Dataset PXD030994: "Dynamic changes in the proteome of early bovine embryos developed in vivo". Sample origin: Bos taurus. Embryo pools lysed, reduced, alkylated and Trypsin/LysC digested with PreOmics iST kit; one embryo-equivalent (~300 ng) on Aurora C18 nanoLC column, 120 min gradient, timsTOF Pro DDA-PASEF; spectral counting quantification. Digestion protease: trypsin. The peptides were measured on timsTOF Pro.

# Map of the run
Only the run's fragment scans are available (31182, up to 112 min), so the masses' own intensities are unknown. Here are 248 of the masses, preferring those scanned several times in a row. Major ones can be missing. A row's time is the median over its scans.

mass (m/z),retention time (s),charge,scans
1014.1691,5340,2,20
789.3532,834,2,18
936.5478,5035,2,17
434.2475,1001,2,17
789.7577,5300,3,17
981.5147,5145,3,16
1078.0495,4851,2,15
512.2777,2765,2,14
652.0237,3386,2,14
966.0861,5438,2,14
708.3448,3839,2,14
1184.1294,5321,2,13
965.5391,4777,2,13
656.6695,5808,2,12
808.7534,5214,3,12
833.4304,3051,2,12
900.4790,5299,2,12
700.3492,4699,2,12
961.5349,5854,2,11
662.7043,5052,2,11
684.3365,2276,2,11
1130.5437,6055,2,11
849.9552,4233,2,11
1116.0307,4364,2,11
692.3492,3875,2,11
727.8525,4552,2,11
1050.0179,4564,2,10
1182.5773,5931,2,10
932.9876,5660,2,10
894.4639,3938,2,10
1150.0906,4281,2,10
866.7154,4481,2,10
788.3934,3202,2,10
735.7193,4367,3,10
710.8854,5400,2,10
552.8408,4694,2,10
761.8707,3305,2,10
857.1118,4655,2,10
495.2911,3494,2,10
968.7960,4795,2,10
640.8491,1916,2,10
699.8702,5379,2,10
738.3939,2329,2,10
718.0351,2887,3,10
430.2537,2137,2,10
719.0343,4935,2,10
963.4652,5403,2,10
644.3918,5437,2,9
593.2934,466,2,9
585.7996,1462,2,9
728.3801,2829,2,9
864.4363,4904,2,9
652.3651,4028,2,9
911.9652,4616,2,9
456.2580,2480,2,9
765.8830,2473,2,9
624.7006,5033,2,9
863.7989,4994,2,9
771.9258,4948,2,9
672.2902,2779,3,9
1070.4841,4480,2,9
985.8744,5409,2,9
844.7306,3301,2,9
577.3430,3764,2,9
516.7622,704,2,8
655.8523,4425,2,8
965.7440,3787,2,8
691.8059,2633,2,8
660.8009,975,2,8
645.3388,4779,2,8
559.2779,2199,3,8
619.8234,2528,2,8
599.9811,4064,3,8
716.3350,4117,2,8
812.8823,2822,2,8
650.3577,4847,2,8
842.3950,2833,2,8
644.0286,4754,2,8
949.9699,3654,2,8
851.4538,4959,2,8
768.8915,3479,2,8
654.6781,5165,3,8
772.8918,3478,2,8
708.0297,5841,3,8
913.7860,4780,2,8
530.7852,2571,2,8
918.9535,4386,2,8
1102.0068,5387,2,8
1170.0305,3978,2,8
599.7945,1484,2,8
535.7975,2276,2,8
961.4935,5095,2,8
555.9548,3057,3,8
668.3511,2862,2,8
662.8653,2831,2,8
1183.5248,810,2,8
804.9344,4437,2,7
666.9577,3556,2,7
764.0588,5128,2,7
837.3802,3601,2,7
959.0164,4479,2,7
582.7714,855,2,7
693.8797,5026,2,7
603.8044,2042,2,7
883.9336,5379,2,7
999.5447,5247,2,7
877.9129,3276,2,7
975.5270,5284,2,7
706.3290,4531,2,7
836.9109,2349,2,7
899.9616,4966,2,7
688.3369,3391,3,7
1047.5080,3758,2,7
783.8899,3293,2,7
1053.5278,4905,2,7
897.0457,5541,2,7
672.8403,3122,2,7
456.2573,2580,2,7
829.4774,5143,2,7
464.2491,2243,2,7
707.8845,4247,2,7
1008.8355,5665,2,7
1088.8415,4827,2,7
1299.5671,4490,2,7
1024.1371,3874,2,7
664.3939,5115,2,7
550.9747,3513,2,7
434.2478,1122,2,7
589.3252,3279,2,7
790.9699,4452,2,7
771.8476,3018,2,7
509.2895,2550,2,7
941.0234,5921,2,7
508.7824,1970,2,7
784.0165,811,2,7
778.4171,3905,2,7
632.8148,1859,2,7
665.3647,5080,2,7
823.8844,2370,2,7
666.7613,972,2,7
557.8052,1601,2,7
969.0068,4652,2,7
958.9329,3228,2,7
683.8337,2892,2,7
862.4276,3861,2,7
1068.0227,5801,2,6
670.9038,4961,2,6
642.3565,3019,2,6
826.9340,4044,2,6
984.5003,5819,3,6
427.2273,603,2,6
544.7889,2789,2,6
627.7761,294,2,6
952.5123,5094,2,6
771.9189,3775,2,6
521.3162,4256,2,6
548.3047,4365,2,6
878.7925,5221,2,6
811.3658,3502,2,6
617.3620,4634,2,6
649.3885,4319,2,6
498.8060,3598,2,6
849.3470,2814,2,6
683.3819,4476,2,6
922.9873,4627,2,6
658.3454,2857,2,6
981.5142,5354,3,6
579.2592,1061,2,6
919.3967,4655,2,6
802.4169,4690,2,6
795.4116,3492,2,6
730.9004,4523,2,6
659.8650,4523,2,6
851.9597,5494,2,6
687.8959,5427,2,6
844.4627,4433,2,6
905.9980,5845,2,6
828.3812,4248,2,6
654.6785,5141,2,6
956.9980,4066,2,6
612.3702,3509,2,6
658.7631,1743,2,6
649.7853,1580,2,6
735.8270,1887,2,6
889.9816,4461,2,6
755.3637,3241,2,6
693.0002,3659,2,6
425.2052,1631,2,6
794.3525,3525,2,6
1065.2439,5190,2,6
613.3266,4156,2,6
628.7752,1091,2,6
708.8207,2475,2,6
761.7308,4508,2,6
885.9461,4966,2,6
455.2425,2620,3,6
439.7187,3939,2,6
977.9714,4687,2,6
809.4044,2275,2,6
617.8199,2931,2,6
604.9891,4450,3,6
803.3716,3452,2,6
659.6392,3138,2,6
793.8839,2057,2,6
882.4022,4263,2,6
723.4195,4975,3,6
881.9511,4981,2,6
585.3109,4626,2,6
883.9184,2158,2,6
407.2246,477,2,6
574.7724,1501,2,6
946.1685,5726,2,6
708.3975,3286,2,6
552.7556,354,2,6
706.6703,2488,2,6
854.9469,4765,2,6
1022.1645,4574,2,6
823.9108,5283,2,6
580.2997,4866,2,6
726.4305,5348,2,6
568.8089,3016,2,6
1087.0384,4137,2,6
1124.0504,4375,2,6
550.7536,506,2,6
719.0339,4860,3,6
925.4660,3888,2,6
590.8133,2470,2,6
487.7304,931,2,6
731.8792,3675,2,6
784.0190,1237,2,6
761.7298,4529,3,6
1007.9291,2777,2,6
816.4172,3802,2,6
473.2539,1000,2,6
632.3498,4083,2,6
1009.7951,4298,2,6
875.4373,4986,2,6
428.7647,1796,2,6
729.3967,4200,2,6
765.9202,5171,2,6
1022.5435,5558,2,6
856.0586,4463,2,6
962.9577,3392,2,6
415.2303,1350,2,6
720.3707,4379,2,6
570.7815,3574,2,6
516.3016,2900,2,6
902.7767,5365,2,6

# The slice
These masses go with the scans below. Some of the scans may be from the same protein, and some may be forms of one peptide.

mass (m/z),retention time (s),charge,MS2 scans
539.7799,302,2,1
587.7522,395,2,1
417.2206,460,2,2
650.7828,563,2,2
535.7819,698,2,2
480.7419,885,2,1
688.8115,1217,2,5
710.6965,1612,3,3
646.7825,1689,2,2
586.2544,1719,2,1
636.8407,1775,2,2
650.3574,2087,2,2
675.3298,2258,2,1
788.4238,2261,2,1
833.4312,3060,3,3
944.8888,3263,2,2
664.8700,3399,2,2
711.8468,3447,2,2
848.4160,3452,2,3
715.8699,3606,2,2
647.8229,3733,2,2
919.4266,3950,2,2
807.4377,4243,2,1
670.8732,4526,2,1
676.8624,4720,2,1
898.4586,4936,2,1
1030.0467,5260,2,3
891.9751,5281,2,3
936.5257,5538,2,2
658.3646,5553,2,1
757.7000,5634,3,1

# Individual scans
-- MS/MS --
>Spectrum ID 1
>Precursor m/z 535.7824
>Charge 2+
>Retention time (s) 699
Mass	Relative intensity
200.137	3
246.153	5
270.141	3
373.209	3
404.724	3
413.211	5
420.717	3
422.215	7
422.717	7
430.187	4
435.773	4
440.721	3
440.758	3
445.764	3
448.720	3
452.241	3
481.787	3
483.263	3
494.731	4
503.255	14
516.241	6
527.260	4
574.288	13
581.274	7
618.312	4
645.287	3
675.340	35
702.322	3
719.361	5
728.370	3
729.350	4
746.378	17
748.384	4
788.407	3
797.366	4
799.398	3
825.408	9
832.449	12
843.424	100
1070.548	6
Identified fragments:
| m/z | ion |
|---|---|
| 843.424 | y(8) |
| 675.340 | y(6) |
| 746.378 | y(7) |
| 503.255 | y(4) |
| 574.288 | y(5) |
| 825.408 | b(8) |
| 422.717 | y(8)^2 13C |
| 422.215 | y(8)^2 |
| 1070.548 | precursor |
| 413.211 | y(8)-H2O^2 |
| 246.153 | y(2) |
| 527.260 | precursor-NH3^2 |
| 729.350 | y(7)-NH3 |
| 430.187 | internal TAQE |
| 270.141 | internal PAT |
| 728.370 | y(7)-H2O |
| 200.137 | a(2) |
Shortlist:
1) NIPATAQEAR [firm]
Protein: Developmental pluripotency associated 4 (DPPA4, F1MUC3)

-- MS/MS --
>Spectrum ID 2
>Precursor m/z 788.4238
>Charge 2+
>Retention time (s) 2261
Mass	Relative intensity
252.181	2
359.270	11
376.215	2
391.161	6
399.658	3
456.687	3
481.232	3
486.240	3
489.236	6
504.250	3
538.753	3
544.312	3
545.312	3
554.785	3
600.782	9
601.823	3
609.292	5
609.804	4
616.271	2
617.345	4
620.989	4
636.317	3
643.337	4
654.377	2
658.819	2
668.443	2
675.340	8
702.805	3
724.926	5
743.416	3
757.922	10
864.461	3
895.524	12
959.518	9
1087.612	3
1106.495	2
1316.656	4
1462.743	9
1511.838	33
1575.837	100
Identified fragments:
| m/z | ion |
|---|---|
| 1575.837 | precursor |
| 895.524 | y(8)-CH4SO |
| 359.270 | y(3) |
| 1462.743 | y(12) |
| 600.782 | b(10)-NH3^2 |
| 959.518 | y(8) |
| 675.340 | y(11)^2 |
| 489.236 | b(4) |
| 391.161 | internal M[+15.9949]DK |
| 609.292 | b(10)^2 |
| 643.337 | y(11)-CH4SO^2 |
| 1316.656 | b(11) |
| 544.312 | y(9)^2 |
| 1087.612 | y(9) |
| 601.823 | y(10)^2 |
| 658.819 | b(11)^2 |
Shortlist:
1) ILM[+15.9949]DKPEM[+15.9949]NIVLK [firm]
Protein: Aminopeptidase (NPEPPS, E1BP91)

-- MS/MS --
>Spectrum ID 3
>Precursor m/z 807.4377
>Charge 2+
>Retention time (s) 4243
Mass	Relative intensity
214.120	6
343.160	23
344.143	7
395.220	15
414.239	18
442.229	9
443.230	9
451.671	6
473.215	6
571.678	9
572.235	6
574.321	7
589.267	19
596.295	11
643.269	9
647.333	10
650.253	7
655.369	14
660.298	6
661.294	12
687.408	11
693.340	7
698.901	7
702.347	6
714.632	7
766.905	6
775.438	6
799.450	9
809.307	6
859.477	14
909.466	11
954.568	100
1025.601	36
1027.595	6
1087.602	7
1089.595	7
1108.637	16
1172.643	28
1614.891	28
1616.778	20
Identified fragments:
| m/z | ion |
|---|---|
| 954.568 | y(9) |
| 1025.601 | y(10) |
| 1172.643 | y(11) |
| 343.160 | b(3) |
| 589.267 | b(5) |
| 1108.637 | y(11)-CH4SO |
| 687.408 | y(6) |
| 643.269 | b(6)-NH3 |
| 442.229 | b(4) |
| 660.298 | b(6) |
| 572.235 | b(5)-NH3 |
| 775.438 | precursor-CH4SO^2 |
Shortlist:
1) DLNVM[+15.9949]APGLTIQAVR [good]
Protein: Erlin (ERLIN1, G3N0U8)

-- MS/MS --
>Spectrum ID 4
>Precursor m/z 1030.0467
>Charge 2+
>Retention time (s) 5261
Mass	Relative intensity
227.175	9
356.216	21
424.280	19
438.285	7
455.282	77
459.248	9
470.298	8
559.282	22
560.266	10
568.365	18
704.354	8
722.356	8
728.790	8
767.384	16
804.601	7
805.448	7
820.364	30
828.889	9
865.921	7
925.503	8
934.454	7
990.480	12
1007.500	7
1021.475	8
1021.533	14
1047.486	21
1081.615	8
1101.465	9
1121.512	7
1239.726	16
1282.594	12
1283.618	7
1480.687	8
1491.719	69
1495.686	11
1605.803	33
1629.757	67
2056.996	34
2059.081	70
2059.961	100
Identified fragments:
| m/z | ion |
|---|---|
| 455.282 | b(4) |
| 2059.081 | precursor |
| 1491.719 | y(13) |
| 820.364 | y(7) |
| 559.282 | internal PIYAN |
| 356.216 | b(3) |
| 1047.486 | y(9) |
| 568.365 | b(5) |
| 1239.726 | b(11) |
| 1021.533 | precursor-NH3^2 |
Shortlist:
1) ELLVLPIYANLPSDM[+15.9949]QAR [good]
Protein: Pre-mRNA-splicing factor ATP-dependent RNA helicase DHX16 (DHX16, E1BF68)

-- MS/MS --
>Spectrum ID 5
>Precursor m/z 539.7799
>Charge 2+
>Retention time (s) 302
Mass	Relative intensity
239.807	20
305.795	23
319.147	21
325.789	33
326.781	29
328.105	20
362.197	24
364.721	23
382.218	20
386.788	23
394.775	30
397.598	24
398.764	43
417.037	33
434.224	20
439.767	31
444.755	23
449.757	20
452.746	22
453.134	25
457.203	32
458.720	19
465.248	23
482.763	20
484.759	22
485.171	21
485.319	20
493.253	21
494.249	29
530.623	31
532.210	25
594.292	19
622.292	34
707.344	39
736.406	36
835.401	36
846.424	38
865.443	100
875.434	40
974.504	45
Identified fragments:
| m/z | ion |
|---|---|
| 865.443 | y(7) |
| 707.344 | b(6) |
| 736.406 | y(6) |
| 835.401 | b(7) |
| 457.203 | b(4) |
| 493.253 | internal NHIQ |
| 482.763 | y(8)^2 |
Shortlist:
1) NVENHIQPK [firm]
Protein: PIN2 (TERF1) interacting telomerase inhibitor 1 (PINX1, Q3T0T3)

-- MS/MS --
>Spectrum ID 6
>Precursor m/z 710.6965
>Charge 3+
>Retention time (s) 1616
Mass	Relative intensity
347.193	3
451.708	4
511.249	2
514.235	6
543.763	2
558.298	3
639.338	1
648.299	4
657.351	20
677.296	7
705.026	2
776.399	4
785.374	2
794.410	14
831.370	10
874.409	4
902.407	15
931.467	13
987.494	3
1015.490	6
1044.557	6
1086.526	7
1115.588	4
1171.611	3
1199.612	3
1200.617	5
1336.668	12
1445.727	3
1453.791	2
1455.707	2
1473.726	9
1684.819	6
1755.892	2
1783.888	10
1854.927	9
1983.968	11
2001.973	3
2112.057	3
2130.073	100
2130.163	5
Identified fragments:
| m/z | ion |
|---|---|
| 2130.073 | precursor |
| 657.351 | y(6) |
| 902.407 | b(8) |
| 794.410 | y(7) |
| 931.467 | y(8) |
| 1336.668 | b(12) |
| 1983.968 | b(18) |
| 1783.888 | b(16) |
| 831.370 | b(7) |
| 1854.927 | b(17) |
| 1473.726 | b(13) |
| 1086.526 | b(10) |
| 677.296 | b(5) |
| 1044.557 | y(9) |
| 1684.819 | b(15) |
| 1015.490 | b(9) |
| 514.235 | b(4) |
| 451.708 | b(8)^2 |
| 1115.588 | y(10) |
| 776.399 | y(7)-H2O |
| 874.409 | a(8) |
| 987.494 | y(18)^2 |
| 558.298 | y(10)^2 |
| 1171.611 | a(11) |
| 347.193 | y(3) |
| 1445.727 | a(13) |
| 1199.612 | b(11) |
| 1755.892 | a(16) |
| 543.763 | b(10)^2 |
| 1453.791 | y(14) |
| 511.249 | internal PNVAE |
| 705.026 | precursor-NH3^3 |
| 1455.707 | b(13)-H2O |
| 639.338 | y(6)-H2O |
Shortlist:
1) RDQNYPGAIAIHHPNVAEK [firm]
Protein: Protease 1 (P15636, Achromobacter lyticus), a common contaminant

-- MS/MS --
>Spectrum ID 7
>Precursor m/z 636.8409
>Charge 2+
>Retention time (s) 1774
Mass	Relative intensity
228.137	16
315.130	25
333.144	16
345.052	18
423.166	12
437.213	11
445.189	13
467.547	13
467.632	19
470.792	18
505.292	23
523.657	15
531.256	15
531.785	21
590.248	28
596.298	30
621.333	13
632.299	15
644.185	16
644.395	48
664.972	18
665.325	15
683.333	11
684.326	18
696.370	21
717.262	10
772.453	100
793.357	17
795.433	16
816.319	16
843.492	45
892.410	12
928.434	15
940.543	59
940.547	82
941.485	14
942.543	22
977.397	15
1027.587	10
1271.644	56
Identified fragments:
| m/z | ion |
|---|---|
| 772.453 | y(7) |
| 940.547 | y(9) |
| 644.395 | y(6) |
| 843.492 | y(8) |
| 596.298 | internal PAQAVE |
| 315.130 | b(4)-H2O |
| 505.292 | y(10)-H2O^2 |
| 333.144 | b(4) |
| 928.434 | b(10) |
| 1027.587 | y(10) |
Shortlist:
1) ASSSPAQAVEVVK [firm]
Protein: Small ribosomal subunit protein mS39 (PTCD3, Q2KI62)

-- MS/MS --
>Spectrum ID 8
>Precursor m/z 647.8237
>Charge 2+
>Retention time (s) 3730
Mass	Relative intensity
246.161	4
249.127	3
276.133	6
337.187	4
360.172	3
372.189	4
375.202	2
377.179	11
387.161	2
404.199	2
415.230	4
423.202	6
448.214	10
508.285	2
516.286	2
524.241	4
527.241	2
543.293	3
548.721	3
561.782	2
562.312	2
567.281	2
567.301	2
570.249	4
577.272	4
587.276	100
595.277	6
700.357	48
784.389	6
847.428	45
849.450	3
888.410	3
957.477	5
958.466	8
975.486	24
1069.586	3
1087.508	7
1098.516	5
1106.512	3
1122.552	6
Identified fragments:
| m/z | ion |
|---|---|
| 587.276 | y(5) |
| 700.357 | y(6) |
| 847.428 | y(7) |
| 975.486 | y(8) |
| 377.179 | internal TFQ |
| 448.214 | b(4) |
| 958.466 | y(8)-NH3 |
| 595.277 | b(5) |
| 423.202 | internal FQF |
| 1122.552 | y(9) |
| 276.133 | internal FQ |
| 957.477 | y(8)-H2O |
| 577.272 | b(5)-H2O |
| 570.249 | y(5)-NH3 |
| 561.782 | y(9)^2 |
| 375.202 | y(3) |
Shortlist:
1) ATFQFLPDEAR [firm]
Protein: NADH dehydrogenase [ubiquinone] 1 subunit C2 (NDUFC2, Q02827)

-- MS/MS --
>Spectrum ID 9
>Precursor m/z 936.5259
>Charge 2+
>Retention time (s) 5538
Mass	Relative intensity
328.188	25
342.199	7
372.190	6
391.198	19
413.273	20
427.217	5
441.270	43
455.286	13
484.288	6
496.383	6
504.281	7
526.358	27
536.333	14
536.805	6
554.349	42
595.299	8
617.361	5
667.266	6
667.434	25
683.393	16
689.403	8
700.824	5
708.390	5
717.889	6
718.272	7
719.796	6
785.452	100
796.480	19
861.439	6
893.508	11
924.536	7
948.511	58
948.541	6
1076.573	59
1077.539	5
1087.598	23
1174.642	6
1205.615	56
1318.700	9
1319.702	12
Identified fragments:
| m/z | ion |
|---|---|
| 785.452 | y(7) |
| 1076.573 | y(9) |
| 948.511 | y(8) |
| 1205.615 | y(10) |
| 441.270 | b(4) |
| 554.349 | b(5) |
| 526.358 | a(5) |
| 328.188 | b(3) |
| 667.434 | b(6) |
| 1087.598 | b(9) |
| 413.273 | a(4) |
| 796.480 | b(7) |
| 391.198 | y(3) |
| 455.286 | internal LDIL |
| 1319.702 | y(11) 13C |
| 1318.700 | y(11) |
| 342.199 | internal LDI |
| 504.281 | y(4) |
| 924.536 | b(8) |
| 617.361 | y(5) |
Shortlist:
1) VLDILLEQYPALITDR [firm]
Protein: Testis-expressed protein 10 (TEX10, F1MND3)

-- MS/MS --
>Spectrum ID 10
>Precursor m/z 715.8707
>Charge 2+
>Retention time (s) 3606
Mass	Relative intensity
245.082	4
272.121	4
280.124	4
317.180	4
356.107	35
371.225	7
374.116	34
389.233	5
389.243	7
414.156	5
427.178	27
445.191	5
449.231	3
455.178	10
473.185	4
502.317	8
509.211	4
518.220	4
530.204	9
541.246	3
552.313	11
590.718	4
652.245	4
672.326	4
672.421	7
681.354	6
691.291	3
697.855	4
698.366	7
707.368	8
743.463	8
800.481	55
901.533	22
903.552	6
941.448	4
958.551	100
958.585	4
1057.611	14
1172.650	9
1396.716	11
Identified fragments:
| m/z | ion |
|---|---|
| 958.551 | y(10) |
| 800.481 | y(8) |
| 356.107 | b(3)-H2O |
| 374.116 | b(3) |
| 901.533 | y(9) |
| 1057.611 | y(11) |
| 455.178 | b(4)-H2O |
| 1172.650 | y(12) |
| 530.204 | b(5) |
| 502.317 | y(4) |
| 743.463 | y(7) |
| 707.368 | precursor-NH3^2 |
| 371.225 | y(3)-H2O |
| 672.421 | y(6) |
| 389.243 | y(3) |
| 445.191 | a(4) |
| 473.185 | b(4) |
| 272.121 | internal DVG |
Shortlist:
1) EEDVGTGAGLLEIK [firm]
Protein: T-complex protein 1 subunit gamma (CCT3, Q3T0K2)

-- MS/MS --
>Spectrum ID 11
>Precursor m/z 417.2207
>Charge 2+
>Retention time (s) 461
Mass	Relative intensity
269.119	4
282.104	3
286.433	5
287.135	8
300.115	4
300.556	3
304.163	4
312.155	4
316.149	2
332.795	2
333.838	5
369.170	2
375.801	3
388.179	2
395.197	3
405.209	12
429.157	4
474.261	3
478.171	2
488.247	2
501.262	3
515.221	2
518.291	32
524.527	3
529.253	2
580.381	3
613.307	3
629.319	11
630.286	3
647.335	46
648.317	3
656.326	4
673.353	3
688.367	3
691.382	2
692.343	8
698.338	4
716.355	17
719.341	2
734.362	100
Identified fragments:
| m/z | ion |
|---|---|
| 734.362 | y(6) |
| 647.335 | y(5) |
| 518.291 | y(4) |
| 716.355 | y(6)-H2O |
| 405.209 | y(3) |
| 629.319 | y(5)-H2O |
| 287.135 | y(2)-NH3 |
| 304.163 | y(2) |
| 501.262 | y(4)-NH3 |
| 388.179 | y(3)-NH3 |
| 316.149 | b(3) |
Shortlist:
1) VSELTER [firm]
Protein: EMI domain containing 1 (EMID1, A0AAA9SKR0)

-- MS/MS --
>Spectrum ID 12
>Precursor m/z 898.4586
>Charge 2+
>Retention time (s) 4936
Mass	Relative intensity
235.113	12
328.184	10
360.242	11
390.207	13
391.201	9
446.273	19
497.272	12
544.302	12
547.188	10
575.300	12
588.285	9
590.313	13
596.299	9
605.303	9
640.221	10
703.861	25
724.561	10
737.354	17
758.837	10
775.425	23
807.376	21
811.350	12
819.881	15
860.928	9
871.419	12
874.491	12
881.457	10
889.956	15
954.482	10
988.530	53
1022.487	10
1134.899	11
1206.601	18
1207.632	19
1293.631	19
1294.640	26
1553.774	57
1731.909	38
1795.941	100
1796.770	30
Identified fragments:
| m/z | ion |
|---|---|
| 1553.774 | y(14) |
| 988.530 | y(9) |
| 1294.640 | y(12) 13C |
| 703.861 | y(13)^2 |
| 775.425 | y(7) |
| 446.273 | y(4) |
| 1293.631 | y(12) |
| 1206.601 | y(11) |
| 737.354 | b(6) |
| 889.956 | precursor-NH3^2 |
| 590.313 | b(5) |
| 874.491 | y(8) |
Shortlist:
1) LEFLSM[+15.9949]ANVELSSLAR [firm]
Protein: Acidic leucine-rich nuclear phosphoprotein 32 family member (ANP32E, Q0VCH0)

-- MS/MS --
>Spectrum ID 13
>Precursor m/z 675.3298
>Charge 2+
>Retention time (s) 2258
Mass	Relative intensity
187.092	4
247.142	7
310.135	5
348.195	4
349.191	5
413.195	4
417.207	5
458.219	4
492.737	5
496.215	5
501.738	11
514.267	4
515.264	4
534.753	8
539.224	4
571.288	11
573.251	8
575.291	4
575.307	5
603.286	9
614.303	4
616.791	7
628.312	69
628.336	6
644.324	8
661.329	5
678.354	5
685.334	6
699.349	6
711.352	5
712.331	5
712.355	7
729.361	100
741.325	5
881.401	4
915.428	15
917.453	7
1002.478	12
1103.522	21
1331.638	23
Identified fragments:
| m/z | ion |
|---|---|
| 729.361 | y(9) |
| 628.312 | y(8) |
| 1103.522 | y(12) |
| 915.428 | y(10) |
| 1002.478 | y(11) |
| 571.288 | y(7) |
| 501.738 | y(11)^2 |
| 603.286 | b(5)-H2O |
| 616.791 | y(13)-H2O^2 |
| 247.142 | b(2) |
| 417.207 | b(4)-H2O |
| 712.331 | y(9)-NH3 |
| 492.737 | y(11)-H2O^2 |
| 711.352 | y(9)-H2O |
| 514.267 | y(6) |
| 458.219 | y(10)^2 |
| 348.195 | b(3) |
Shortlist:
1) VFTSWTGGGAAAS[-18.0106]R [fair]
Protein: Protease 1 (P15636, Achromobacter lyticus), a common contaminant, if the peptide is right

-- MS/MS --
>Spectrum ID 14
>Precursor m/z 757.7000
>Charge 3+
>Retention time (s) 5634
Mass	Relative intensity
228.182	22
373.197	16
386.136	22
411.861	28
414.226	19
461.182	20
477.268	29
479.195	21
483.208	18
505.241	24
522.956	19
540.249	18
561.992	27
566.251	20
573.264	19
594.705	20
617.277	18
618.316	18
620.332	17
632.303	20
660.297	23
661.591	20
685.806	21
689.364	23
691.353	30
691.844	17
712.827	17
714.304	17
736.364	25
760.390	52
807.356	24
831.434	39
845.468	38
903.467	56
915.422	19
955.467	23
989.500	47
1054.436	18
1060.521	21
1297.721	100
Identified fragments:
| m/z | ion |
|---|---|
| 760.390 | y(7) |
| 989.500 | y(10) |
| 831.434 | y(8) |
| 505.241 | y(4) |
| 807.356 | b(7) |
| 660.297 | b(6)-H2O |
| 689.364 | y(6) |
| 1060.521 | y(11) |
| 573.264 | b(5)-H2O |
| 618.316 | y(5) |
Shortlist:
1) NFESLSEAFSVASAAAALSENR [good]
Protein: Dolichyl-diphosphooligosaccharide--protein glycosyltransferase subunit 2 (RPN2, Q3SZI6)

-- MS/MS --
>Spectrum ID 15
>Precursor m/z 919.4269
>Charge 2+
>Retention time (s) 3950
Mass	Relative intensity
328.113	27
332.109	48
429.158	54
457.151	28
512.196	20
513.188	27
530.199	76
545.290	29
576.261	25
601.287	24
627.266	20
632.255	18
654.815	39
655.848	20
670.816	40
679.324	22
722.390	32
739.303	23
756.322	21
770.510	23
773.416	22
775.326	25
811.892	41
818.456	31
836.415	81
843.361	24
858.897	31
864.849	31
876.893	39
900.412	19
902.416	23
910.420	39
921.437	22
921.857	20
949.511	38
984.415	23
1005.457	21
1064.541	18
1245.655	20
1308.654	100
Identified fragments:
| m/z | ion |
|---|---|
| 1308.654 | y(11) |
| 836.415 | y(7) |
| 530.199 | b(5) |
| 429.158 | b(4) |
| 332.109 | b(3) |
| 910.420 | precursor-H2O^2 |
| 949.511 | y(8) |
| 328.113 | internal DDP |
| 984.415 | b(9)-H2O |
| 756.322 | b(7)-H2O |
| 512.196 | b(5)-H2O |
| 627.266 | b(6) |
| 1064.541 | y(9) |
Shortlist:
1) TDDPTPFDIQAEM[+15.9949]TLK [good]
Protein: a variant or close relative of Carbonyl reductase (NADPH) (MGC127133, Q3T0T9)

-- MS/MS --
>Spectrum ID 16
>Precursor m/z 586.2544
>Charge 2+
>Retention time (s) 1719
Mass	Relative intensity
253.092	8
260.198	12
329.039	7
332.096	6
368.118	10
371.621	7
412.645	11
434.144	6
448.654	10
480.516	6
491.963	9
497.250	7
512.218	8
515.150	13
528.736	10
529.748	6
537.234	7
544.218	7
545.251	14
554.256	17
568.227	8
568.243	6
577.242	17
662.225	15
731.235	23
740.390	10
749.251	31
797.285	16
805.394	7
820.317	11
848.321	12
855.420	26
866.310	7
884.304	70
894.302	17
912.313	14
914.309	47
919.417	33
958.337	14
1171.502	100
Identified fragments:
| m/z | ion |
|---|---|
| 1171.502 | precursor |
| 919.417 | y(7) |
| 749.251 | b(6) |
| 855.420 | y(7)-CH4SO |
| 731.235 | b(6)-H2O |
| 894.302 | b(7)-H2O |
| 554.256 | precursor-CH4SO^2 |
| 662.225 | b(5) |
| 912.313 | b(7) |
| 515.150 | b(4) |
| 260.198 | y(2) |
| 848.321 | b(7)-CH4SO |
| 740.390 | y(6)-CH4SO |
| 528.736 | y(8)^2 |
| 368.118 | b(3) |
| 253.092 | b(2) |
Shortlist:
1) DHDM[+15.9949]FSYIK [firm]
Protein: NADH dehydrogenase [ubiquinone] 1 subunit C2 (NDUFC2, Q02827)

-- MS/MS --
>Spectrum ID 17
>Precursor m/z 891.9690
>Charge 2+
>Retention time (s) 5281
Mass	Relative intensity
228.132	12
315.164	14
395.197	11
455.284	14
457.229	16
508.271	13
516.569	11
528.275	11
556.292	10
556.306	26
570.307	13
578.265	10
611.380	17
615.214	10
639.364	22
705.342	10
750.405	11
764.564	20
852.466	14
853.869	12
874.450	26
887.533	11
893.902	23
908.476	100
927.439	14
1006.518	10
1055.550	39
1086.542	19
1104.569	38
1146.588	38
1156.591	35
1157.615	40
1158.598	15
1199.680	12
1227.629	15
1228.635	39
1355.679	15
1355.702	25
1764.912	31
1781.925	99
Identified fragments:
| m/z | ion |
|---|---|
| 908.476 | y(8) |
| 1055.550 | y(9) |
| 1156.591 | y(10) |
| 556.306 | b(5) |
| 1355.679 | y(12) |
| 1227.629 | y(11) |
| 315.164 | b(3) |
| 228.132 | b(2) |
| 528.275 | y(9)^2 |
| 750.405 | y(6) |
Shortlist:
1) VQSLQATFGTFESLVR [firm]
Protein: Cytoskeleton associated protein 4 (CKAP4, F1ME65)

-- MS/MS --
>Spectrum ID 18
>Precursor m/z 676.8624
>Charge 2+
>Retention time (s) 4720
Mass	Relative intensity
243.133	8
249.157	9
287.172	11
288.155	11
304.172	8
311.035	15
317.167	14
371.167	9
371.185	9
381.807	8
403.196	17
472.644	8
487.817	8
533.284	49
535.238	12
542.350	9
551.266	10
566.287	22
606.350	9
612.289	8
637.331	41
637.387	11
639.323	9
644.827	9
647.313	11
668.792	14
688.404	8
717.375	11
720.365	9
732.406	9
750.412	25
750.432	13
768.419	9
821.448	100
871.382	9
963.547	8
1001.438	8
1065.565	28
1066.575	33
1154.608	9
Identified fragments:
| m/z | ion |
|---|---|
| 821.448 | y(7) |
| 533.284 | y(9)^2 |
| 637.331 | y(5) |
| 1066.575 | y(9) 13C |
| 1065.565 | y(9) |
| 750.412 | y(6) |
| 566.287 | y(4) |
| 403.196 | internal SPFA |
| 288.155 | b(3) |
| 732.406 | y(6)-H2O |
Shortlist:
1) SLSPFAIAYLDR [good]
Protein: Transmembrane protein 214 (TMEM214, A4FV45)

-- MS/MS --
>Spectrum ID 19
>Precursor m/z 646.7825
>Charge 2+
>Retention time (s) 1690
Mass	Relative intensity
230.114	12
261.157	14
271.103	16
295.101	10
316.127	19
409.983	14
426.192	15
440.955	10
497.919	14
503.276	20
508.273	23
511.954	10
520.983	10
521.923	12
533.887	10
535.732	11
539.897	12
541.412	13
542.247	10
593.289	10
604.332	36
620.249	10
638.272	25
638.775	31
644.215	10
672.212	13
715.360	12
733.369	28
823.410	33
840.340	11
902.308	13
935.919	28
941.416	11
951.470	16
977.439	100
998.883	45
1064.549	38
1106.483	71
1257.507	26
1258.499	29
Identified fragments:
| m/z | ion |
|---|---|
| 977.439 | y(8) |
| 1106.483 | y(9) |
| 604.332 | y(5) |
| 638.775 | precursor-NH3^2 13C |
| 733.369 | y(6) |
| 638.272 | precursor-NH3^2 |
| 503.276 | y(4) |
| 316.127 | b(2) |
| 261.157 | y(2) |
| 715.360 | y(6)-H2O |
Shortlist:
1) WEDEETELNK [firm]
Protein: Cysteine--tRNA ligase, cytoplasmic (CARS1, A0AAF6DLF4)

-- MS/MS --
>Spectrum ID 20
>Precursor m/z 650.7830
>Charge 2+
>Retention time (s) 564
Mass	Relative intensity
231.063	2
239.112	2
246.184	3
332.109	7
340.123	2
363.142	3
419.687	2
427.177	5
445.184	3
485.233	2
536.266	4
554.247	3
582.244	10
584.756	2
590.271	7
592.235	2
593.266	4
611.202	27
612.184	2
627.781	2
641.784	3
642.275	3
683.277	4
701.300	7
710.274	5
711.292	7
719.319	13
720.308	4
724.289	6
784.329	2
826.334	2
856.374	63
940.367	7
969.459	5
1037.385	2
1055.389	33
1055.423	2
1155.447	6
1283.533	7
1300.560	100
Identified fragments:
| m/z | ion |
|---|---|
| 1300.560 | precursor |
| 856.374 | y(7) |
| 1055.389 | b(9) |
| 719.319 | y(6) |
| 582.244 | b(5) |
| 701.300 | y(6)-H2O |
| 940.367 | b(8) |
| 711.292 | b(6) |
| 332.109 | b(3) |
| 590.271 | y(5) |
| 427.177 | b(4)-H2O |
| 969.459 | y(8) |
| 593.266 | y(10)^2 |
| 642.275 | precursor-NH3^2 |
| 246.184 | y(2) |
| 641.784 | precursor-H2O^2 |
| 584.756 | y(10)-NH3^2 |
| 1037.385 | b(9)-H2O |
| 485.233 | y(8)^2 |
| 419.687 | y(7)-H2O^2 |
| 231.063 | b(2) |
Shortlist:
1) DDTIHENDDVK [firm]
Protein: Cytochrome b-c1 complex subunit 7 (UQCRB, P00129)

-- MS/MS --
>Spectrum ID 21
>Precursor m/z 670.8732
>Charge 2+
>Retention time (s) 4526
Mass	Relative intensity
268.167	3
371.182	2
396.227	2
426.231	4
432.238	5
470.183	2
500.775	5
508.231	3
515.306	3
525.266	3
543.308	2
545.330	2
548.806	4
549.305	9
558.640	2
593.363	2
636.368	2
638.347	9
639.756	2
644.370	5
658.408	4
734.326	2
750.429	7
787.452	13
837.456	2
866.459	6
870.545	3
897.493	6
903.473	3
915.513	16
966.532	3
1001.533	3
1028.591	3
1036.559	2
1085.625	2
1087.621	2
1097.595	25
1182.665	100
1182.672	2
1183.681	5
Identified fragments:
| m/z | ion |
|---|---|
| 915.513 | y(8) |
| 787.452 | y(7) |
| 638.347 | internal PGIQEL |
| 897.493 | y(8)-H2O |
| 432.238 | y(4) |
| 658.408 | y(6) |
| 426.231 | b(5) |
| 525.266 | internal PGIQE |
| 1028.591 | y(9) |
| 1085.625 | y(10) |
| 543.308 | y(10)^2 |
| 545.330 | y(5) |
| 1182.672 | y(11) |
Shortlist:
1) SAPGIQELLDVAK [firm]
Protein: nucleoside diphosphate phosphatase (ENTPD6, A0A3Q1LYA9)

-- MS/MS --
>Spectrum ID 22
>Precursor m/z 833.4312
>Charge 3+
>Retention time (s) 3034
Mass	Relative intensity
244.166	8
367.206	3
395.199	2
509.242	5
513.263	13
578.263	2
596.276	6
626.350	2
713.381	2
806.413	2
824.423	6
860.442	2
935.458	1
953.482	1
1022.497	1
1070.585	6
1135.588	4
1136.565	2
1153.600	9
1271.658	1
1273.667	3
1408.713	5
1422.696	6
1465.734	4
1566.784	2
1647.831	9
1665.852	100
Identified fragments: -
Shortlist: no reliable match
A peptide near this m/z would explain some peaks: VTGHNSPLFSLPGDPK (2+), giving y(2) 244.166, y(5) 513.263, b(6) 596.276, y(6) 626.350, y(7) 713.381, b(8) 806.413, b(9) 953.482, y(10) 1070.585, b(11) 1153.600, y(12) 1271.658, y(13) 1408.713, b(14) 1422.696, y(14) 1465.734, y(15) 1566.784

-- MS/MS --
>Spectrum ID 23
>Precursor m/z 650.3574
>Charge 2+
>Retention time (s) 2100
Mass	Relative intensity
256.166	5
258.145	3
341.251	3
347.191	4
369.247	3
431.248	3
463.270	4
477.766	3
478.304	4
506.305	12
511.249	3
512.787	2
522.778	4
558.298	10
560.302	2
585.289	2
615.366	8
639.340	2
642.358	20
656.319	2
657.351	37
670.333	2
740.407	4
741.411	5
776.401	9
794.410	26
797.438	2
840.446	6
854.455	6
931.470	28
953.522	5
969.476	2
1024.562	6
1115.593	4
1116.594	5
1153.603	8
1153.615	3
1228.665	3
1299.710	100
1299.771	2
Against scan 6, the neutral mass is about 830.37 Da lighter. Shared peaks include scan 6's y(3), y(6), y(7), y(8), y(10) and y(10)^2. Moved by the same mass: that scan's b(10) to 256.166 (b(3) here), b(11) to 369.247 (b(4) here), b(12) to 506.305 (b(5) here), b(15) to 854.455 (b(8) here), b(16) to 953.522 (b(9) here).
Identified fragments:
| m/z | ion |
|---|---|
| 1299.710 | precursor |
| 657.351 | y(6) |
| 931.470 | y(8) |
| 794.410 | y(7) |
| 506.305 | b(5) |
| 558.298 | y(10)^2 |
| 776.401 | y(7)-H2O |
| 854.455 | b(8) |
| 1024.562 | b(10) |
| 256.166 | b(3) |
| 953.522 | b(9) |
| 1116.594 | y(10) 13C |
| 1115.593 | y(10) |
| 347.191 | y(3) |
| 740.407 | b(7) |
| 522.778 | y(9)^2 |
| 258.145 | y(2)-H2O |
| 511.249 | internal PNVAE |
| 1228.665 | y(11) |
| 369.247 | b(4) |
| 341.251 | a(4) |
| 1153.615 | b(11) |
| 639.340 | y(6)-H2O |
| 512.787 | b(10)^2 |
| 560.302 | y(5) |
Shortlist:
1) AIAIHHPNVAEK [firm]
Protein: Protease 1 (P15636, Achromobacter lyticus), a common contaminant

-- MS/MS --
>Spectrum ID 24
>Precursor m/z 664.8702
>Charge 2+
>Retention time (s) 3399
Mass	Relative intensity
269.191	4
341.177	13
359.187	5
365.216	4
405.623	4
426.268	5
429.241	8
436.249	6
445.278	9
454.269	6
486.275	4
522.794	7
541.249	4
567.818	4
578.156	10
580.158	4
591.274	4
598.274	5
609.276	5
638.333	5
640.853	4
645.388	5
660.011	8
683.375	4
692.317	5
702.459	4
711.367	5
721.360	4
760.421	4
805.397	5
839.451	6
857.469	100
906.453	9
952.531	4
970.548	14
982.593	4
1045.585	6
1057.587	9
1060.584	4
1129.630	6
Identified fragments:
| m/z | ion |
|---|---|
| 857.469 | y(8) |
| 970.548 | y(9) |
| 341.177 | b(4)-H2O |
| 1057.587 | y(10) |
| 445.278 | y(4) |
| 429.241 | y(8)^2 |
| 454.269 | b(5)-H2O |
| 839.451 | y(8)-H2O |
| 645.388 | y(6) |
| 359.187 | b(4) |
| 952.531 | y(9)-H2O |
| 760.421 | y(7) |
Shortlist:
1) LSASLPDTVGQLK [firm]
Protein: Ubiquitin domain-containing protein 1 (UBTD1, Q3ZBQ1)

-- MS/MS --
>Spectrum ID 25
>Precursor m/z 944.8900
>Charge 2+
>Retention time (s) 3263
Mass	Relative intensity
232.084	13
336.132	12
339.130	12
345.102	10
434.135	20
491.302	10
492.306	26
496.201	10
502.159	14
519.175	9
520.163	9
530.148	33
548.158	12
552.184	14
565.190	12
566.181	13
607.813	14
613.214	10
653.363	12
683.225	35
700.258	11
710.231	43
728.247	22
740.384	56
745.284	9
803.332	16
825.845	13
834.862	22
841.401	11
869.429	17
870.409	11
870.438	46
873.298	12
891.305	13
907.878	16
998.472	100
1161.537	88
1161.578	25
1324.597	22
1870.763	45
Identified fragments:
| m/z | ion |
|---|---|
| 998.472 | y(8) |
| 1161.537 | y(9) |
| 740.384 | y(6) |
| 710.231 | b(6)-H2O |
| 834.862 | y(13)^2 |
| 1324.597 | y(10) |
| 728.247 | b(6) |
| 869.429 | y(7) |
| 907.878 | y(14)-NH3^2 |
| 891.305 | b(7) |
| 825.845 | y(13)-H2O^2 |
| 873.298 | b(7)-H2O |
| 565.190 | b(5) |
| 548.158 | b(5)-NH3 |
| 653.363 | y(5) |
| 345.102 | internal NDD |
Shortlist:
1) GYNDDYYEESYLTTR [firm]
Protein: EMD protein (EMD, Q3SX08)

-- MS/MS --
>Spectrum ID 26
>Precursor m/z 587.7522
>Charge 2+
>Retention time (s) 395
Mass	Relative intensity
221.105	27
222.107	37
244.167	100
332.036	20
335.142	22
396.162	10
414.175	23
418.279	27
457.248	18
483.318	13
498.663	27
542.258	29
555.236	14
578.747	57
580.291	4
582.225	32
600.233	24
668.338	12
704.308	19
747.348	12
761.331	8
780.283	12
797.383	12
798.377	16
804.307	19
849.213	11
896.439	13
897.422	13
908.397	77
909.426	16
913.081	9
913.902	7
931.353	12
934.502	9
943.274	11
Identified fragments:
| m/z | ion |
|---|---|
| 244.167 | y(2) |
| 908.397 | y(8) |
| 578.747 | precursor-H2O^2 |
| 582.225 | b(5)-H2O |
| 600.233 | b(5) |
| 414.175 | b(3) |
| 704.308 | y(6) |
| 931.353 | b(8) |
| 396.162 | b(3)-H2O |
| 761.331 | y(7) |
Shortlist:
1) EHFGEESDPK [firm]
Protein: Large ribosomal subunit protein mL38 (MRPL38, Q3ZBF3)

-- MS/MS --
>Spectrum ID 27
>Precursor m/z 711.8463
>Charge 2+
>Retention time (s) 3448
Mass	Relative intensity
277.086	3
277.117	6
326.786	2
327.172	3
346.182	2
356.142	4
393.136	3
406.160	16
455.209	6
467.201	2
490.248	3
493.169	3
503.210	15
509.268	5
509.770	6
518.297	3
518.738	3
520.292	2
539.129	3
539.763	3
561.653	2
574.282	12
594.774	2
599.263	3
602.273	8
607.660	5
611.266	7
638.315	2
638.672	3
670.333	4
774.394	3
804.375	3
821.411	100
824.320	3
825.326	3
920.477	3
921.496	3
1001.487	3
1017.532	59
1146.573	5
Identified fragments:
| m/z | ion |
|---|---|
| 821.411 | y(7) |
| 1017.532 | y(9) |
| 406.160 | b(3) |
| 503.210 | b(4) |
| 574.282 | a(5) |
| 602.273 | b(5) |
| 455.209 | internal EEPV |
| 509.770 | y(9)^2 13C |
| 277.117 | b(2) |
| 509.268 | y(9)^2 |
| 1146.573 | y(10) |
| 356.142 | internal EEP |
| 920.477 | y(8) |
| 638.315 | y(11)^2 |
Shortlist:
1) FEEPVPLSYEGR [firm]
Protein: Zona occludens protein 1 (TJP1, A0AAA9S4Y0)

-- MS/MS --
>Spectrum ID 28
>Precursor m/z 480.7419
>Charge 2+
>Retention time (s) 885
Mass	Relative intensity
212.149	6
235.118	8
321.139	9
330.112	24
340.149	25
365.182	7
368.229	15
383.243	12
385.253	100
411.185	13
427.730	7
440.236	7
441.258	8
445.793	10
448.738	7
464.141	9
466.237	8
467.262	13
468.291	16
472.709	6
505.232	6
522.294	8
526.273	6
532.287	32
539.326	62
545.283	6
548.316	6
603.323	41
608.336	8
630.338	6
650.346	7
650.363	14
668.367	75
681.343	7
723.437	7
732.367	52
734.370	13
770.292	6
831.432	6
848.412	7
Identified fragments:
| m/z | ion |
|---|---|
| 385.253 | y(3) |
| 668.367 | y(6)-CH4SO |
| 539.326 | y(5)-CH4SO |
| 732.367 | y(6) |
| 603.323 | y(5) |
| 532.287 | y(4) |
| 340.149 | b(3)-H2O |
| 468.291 | y(4)-CH4SO |
| 368.229 | y(3)-NH3 |
| 411.185 | b(4)-H2O |
| 448.738 | precursor-CH4SO^2 |
| 831.432 | y(7) |
Shortlist:
1) EVEAM[+15.9949]PLR [firm]
Protein: STEAP3 metalloreductase (STEAP3, A0A3Q1LPT9)

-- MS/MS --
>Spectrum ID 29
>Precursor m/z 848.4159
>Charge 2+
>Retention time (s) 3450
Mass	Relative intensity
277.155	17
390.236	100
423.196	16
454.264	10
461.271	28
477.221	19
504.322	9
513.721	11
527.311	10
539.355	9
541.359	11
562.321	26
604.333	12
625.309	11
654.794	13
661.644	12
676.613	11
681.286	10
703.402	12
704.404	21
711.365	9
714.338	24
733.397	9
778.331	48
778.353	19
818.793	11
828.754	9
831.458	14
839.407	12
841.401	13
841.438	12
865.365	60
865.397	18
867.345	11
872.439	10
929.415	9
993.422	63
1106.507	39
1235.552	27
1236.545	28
Identified fragments:
| m/z | ion |
|---|---|
| 390.236 | b(3) |
| 993.422 | y(8) |
| 865.365 | y(7) |
| 778.331 | y(6) |
| 1106.507 | y(9) |
| 461.271 | b(4) |
| 1236.545 | y(10) 13C |
| 1235.552 | y(10) |
| 714.338 | y(6)-CH4SO |
| 277.155 | b(2) |
| 423.196 | y(3) |
| 831.458 | b(7) |
| 703.402 | b(6) |
| 839.407 | precursor-H2O^2 |
| 681.286 | y(5) |
Shortlist:
1) LYLAELQSPEEM[+15.9949]TR [firm]
Protein: Tubulin-specific chaperone D (TBCD, Q28205)

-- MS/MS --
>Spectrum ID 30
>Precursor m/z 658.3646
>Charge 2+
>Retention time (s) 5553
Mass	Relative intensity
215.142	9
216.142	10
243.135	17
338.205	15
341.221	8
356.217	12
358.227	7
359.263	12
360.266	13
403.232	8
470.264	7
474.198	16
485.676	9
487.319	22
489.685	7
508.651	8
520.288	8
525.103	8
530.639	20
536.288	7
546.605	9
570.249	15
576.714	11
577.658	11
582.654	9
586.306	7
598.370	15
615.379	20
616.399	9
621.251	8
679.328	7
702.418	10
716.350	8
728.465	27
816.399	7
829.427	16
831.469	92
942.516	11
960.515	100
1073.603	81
Identified fragments:
| m/z | ion |
|---|---|
| 960.515 | y(8) |
| 831.469 | y(7) |
| 1073.603 | y(9) |
| 728.465 | y(6) |
| 487.319 | y(4) |
| 615.379 | y(5) |
| 243.135 | b(2) |
| 474.198 | internal ECIQ |
| 829.427 | b(7) |
| 570.249 | b(5)-H2O |
| 338.205 | b(3)-H2O |
| 359.263 | y(3) |
| 356.217 | b(3) |
| 942.516 | y(8)-H2O |
| 215.142 | a(2) |
Shortlist:
1) ELLECIQQLVK [firm]
Protein: Branched-chain-amino-acid aminotransferase (BCAT1, A0AAA9SX45)

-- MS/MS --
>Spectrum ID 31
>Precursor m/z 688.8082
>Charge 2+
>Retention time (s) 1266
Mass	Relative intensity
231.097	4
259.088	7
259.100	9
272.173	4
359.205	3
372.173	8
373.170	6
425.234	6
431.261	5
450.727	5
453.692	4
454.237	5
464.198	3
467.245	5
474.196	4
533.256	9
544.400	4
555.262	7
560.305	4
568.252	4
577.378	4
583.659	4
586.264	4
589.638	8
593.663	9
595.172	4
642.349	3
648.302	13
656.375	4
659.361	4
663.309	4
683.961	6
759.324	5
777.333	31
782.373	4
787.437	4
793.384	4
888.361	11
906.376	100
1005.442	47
Identified fragments:
| m/z | ion |
|---|---|
| 906.376 | y(8) |
| 1005.442 | y(9) |
| 777.333 | y(7) |
| 648.302 | y(6) |
| 888.361 | y(8)-H2O |
| 372.173 | b(3) |
| 259.088 | b(2) |
| 759.324 | y(7)-H2O |
| 272.173 | y(2) |
| 453.692 | y(8)^2 |
| 231.097 | a(2) |
| 359.205 | y(3) |
Shortlist:
1) EELVEEDSSSPR [firm]
Protein: ZAR1-like protein (ZAR1L, Q1XFL1)

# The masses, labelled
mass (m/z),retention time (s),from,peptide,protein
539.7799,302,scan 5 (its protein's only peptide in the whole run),NVENHIQPK,PINX1 (rests on one peptide)
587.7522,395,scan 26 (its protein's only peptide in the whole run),EHFGEESDPK,MRPL38 (rests on one peptide)
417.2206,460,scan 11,VSELTER,EMID1
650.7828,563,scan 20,DDTIHENDDVK,UQCRB
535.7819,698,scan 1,NIPATAQEAR,DPPA4
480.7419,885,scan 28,EVEAM[+15.9949]PLR,STEAP3
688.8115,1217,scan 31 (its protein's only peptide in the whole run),EELVEEDSSSPR,ZAR1L (rests on one peptide)
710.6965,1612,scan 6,RDQNYPGAIAIHHPNVAEK,"Protease 1 (P15636) of Achromobacter lyticus, a contaminant"
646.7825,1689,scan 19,WEDEETELNK,CARS1
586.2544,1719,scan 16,DHDM[+15.9949]FSYIK,NDUFC2
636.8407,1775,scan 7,ASSSPAQAVEVVK,PTCD3
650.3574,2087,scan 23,AIAIHHPNVAEK,"Protease 1 (P15636) of Achromobacter lyticus, a contaminant"
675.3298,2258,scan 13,VFTSWTGGGAAAS[-18.0106]R (uncertain),"Protease 1 (P15636) of Achromobacter lyticus, a contaminant, if the peptide is right"
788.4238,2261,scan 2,ILM[+15.9949]DKPEM[+15.9949]NIVLK,NPEPPS
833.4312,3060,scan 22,unknown,-
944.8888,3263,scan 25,GYNDDYYEESYLTTR,EMD
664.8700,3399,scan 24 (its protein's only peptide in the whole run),LSASLPDTVGQLK,UBTD1 (rests on one peptide)
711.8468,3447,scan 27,FEEPVPLSYEGR,TJP1
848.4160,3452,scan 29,LYLAELQSPEEM[+15.9949]TR,TBCD
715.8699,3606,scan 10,EEDVGTGAGLLEIK,CCT3
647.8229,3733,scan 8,ATFQFLPDEAR,NDUFC2
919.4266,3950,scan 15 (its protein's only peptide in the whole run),TDDPTPFDIQAEM[+15.9949]TLK,a variant or close relative of Carbonyl reductase (NADPH) (Q3T0T9) (rests on one peptide)
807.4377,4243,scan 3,DLNVM[+15.9949]APGLTIQAVR,ERLIN1
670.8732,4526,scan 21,SAPGIQELLDVAK,ENTPD6
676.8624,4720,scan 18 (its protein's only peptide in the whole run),SLSPFAIAYLDR,TMEM214 (rests on one peptide)
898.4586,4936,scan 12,LEFLSM[+15.9949]ANVELSSLAR,ANP32E
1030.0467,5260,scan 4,ELLVLPIYANLPSDM[+15.9949]QAR,DHX16
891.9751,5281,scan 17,VQSLQATFGTFESLVR,CKAP4
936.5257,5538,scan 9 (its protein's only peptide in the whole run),VLDILLEQYPALITDR,TEX10 (rests on one peptide)
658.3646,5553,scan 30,ELLECIQQLVK,BCAT1
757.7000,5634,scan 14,NFESLSEAFSVASAAAALSENR,RPN2

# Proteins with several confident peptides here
- Scans 6 and 23: 2 peptides of Protease 1 (P15636, Achromobacter lyticus), a common contaminant. These scans cover residues 342-360 of its 653 residues. Scan 13 may belong here too.
- Scans 8 and 16: 2 peptides of NADH dehydrogenase [ubiquinone] 1 subunit C2 (NDUFC2, Q02827). These scans cover residues 9-19 and 87-95 of its 120 residues.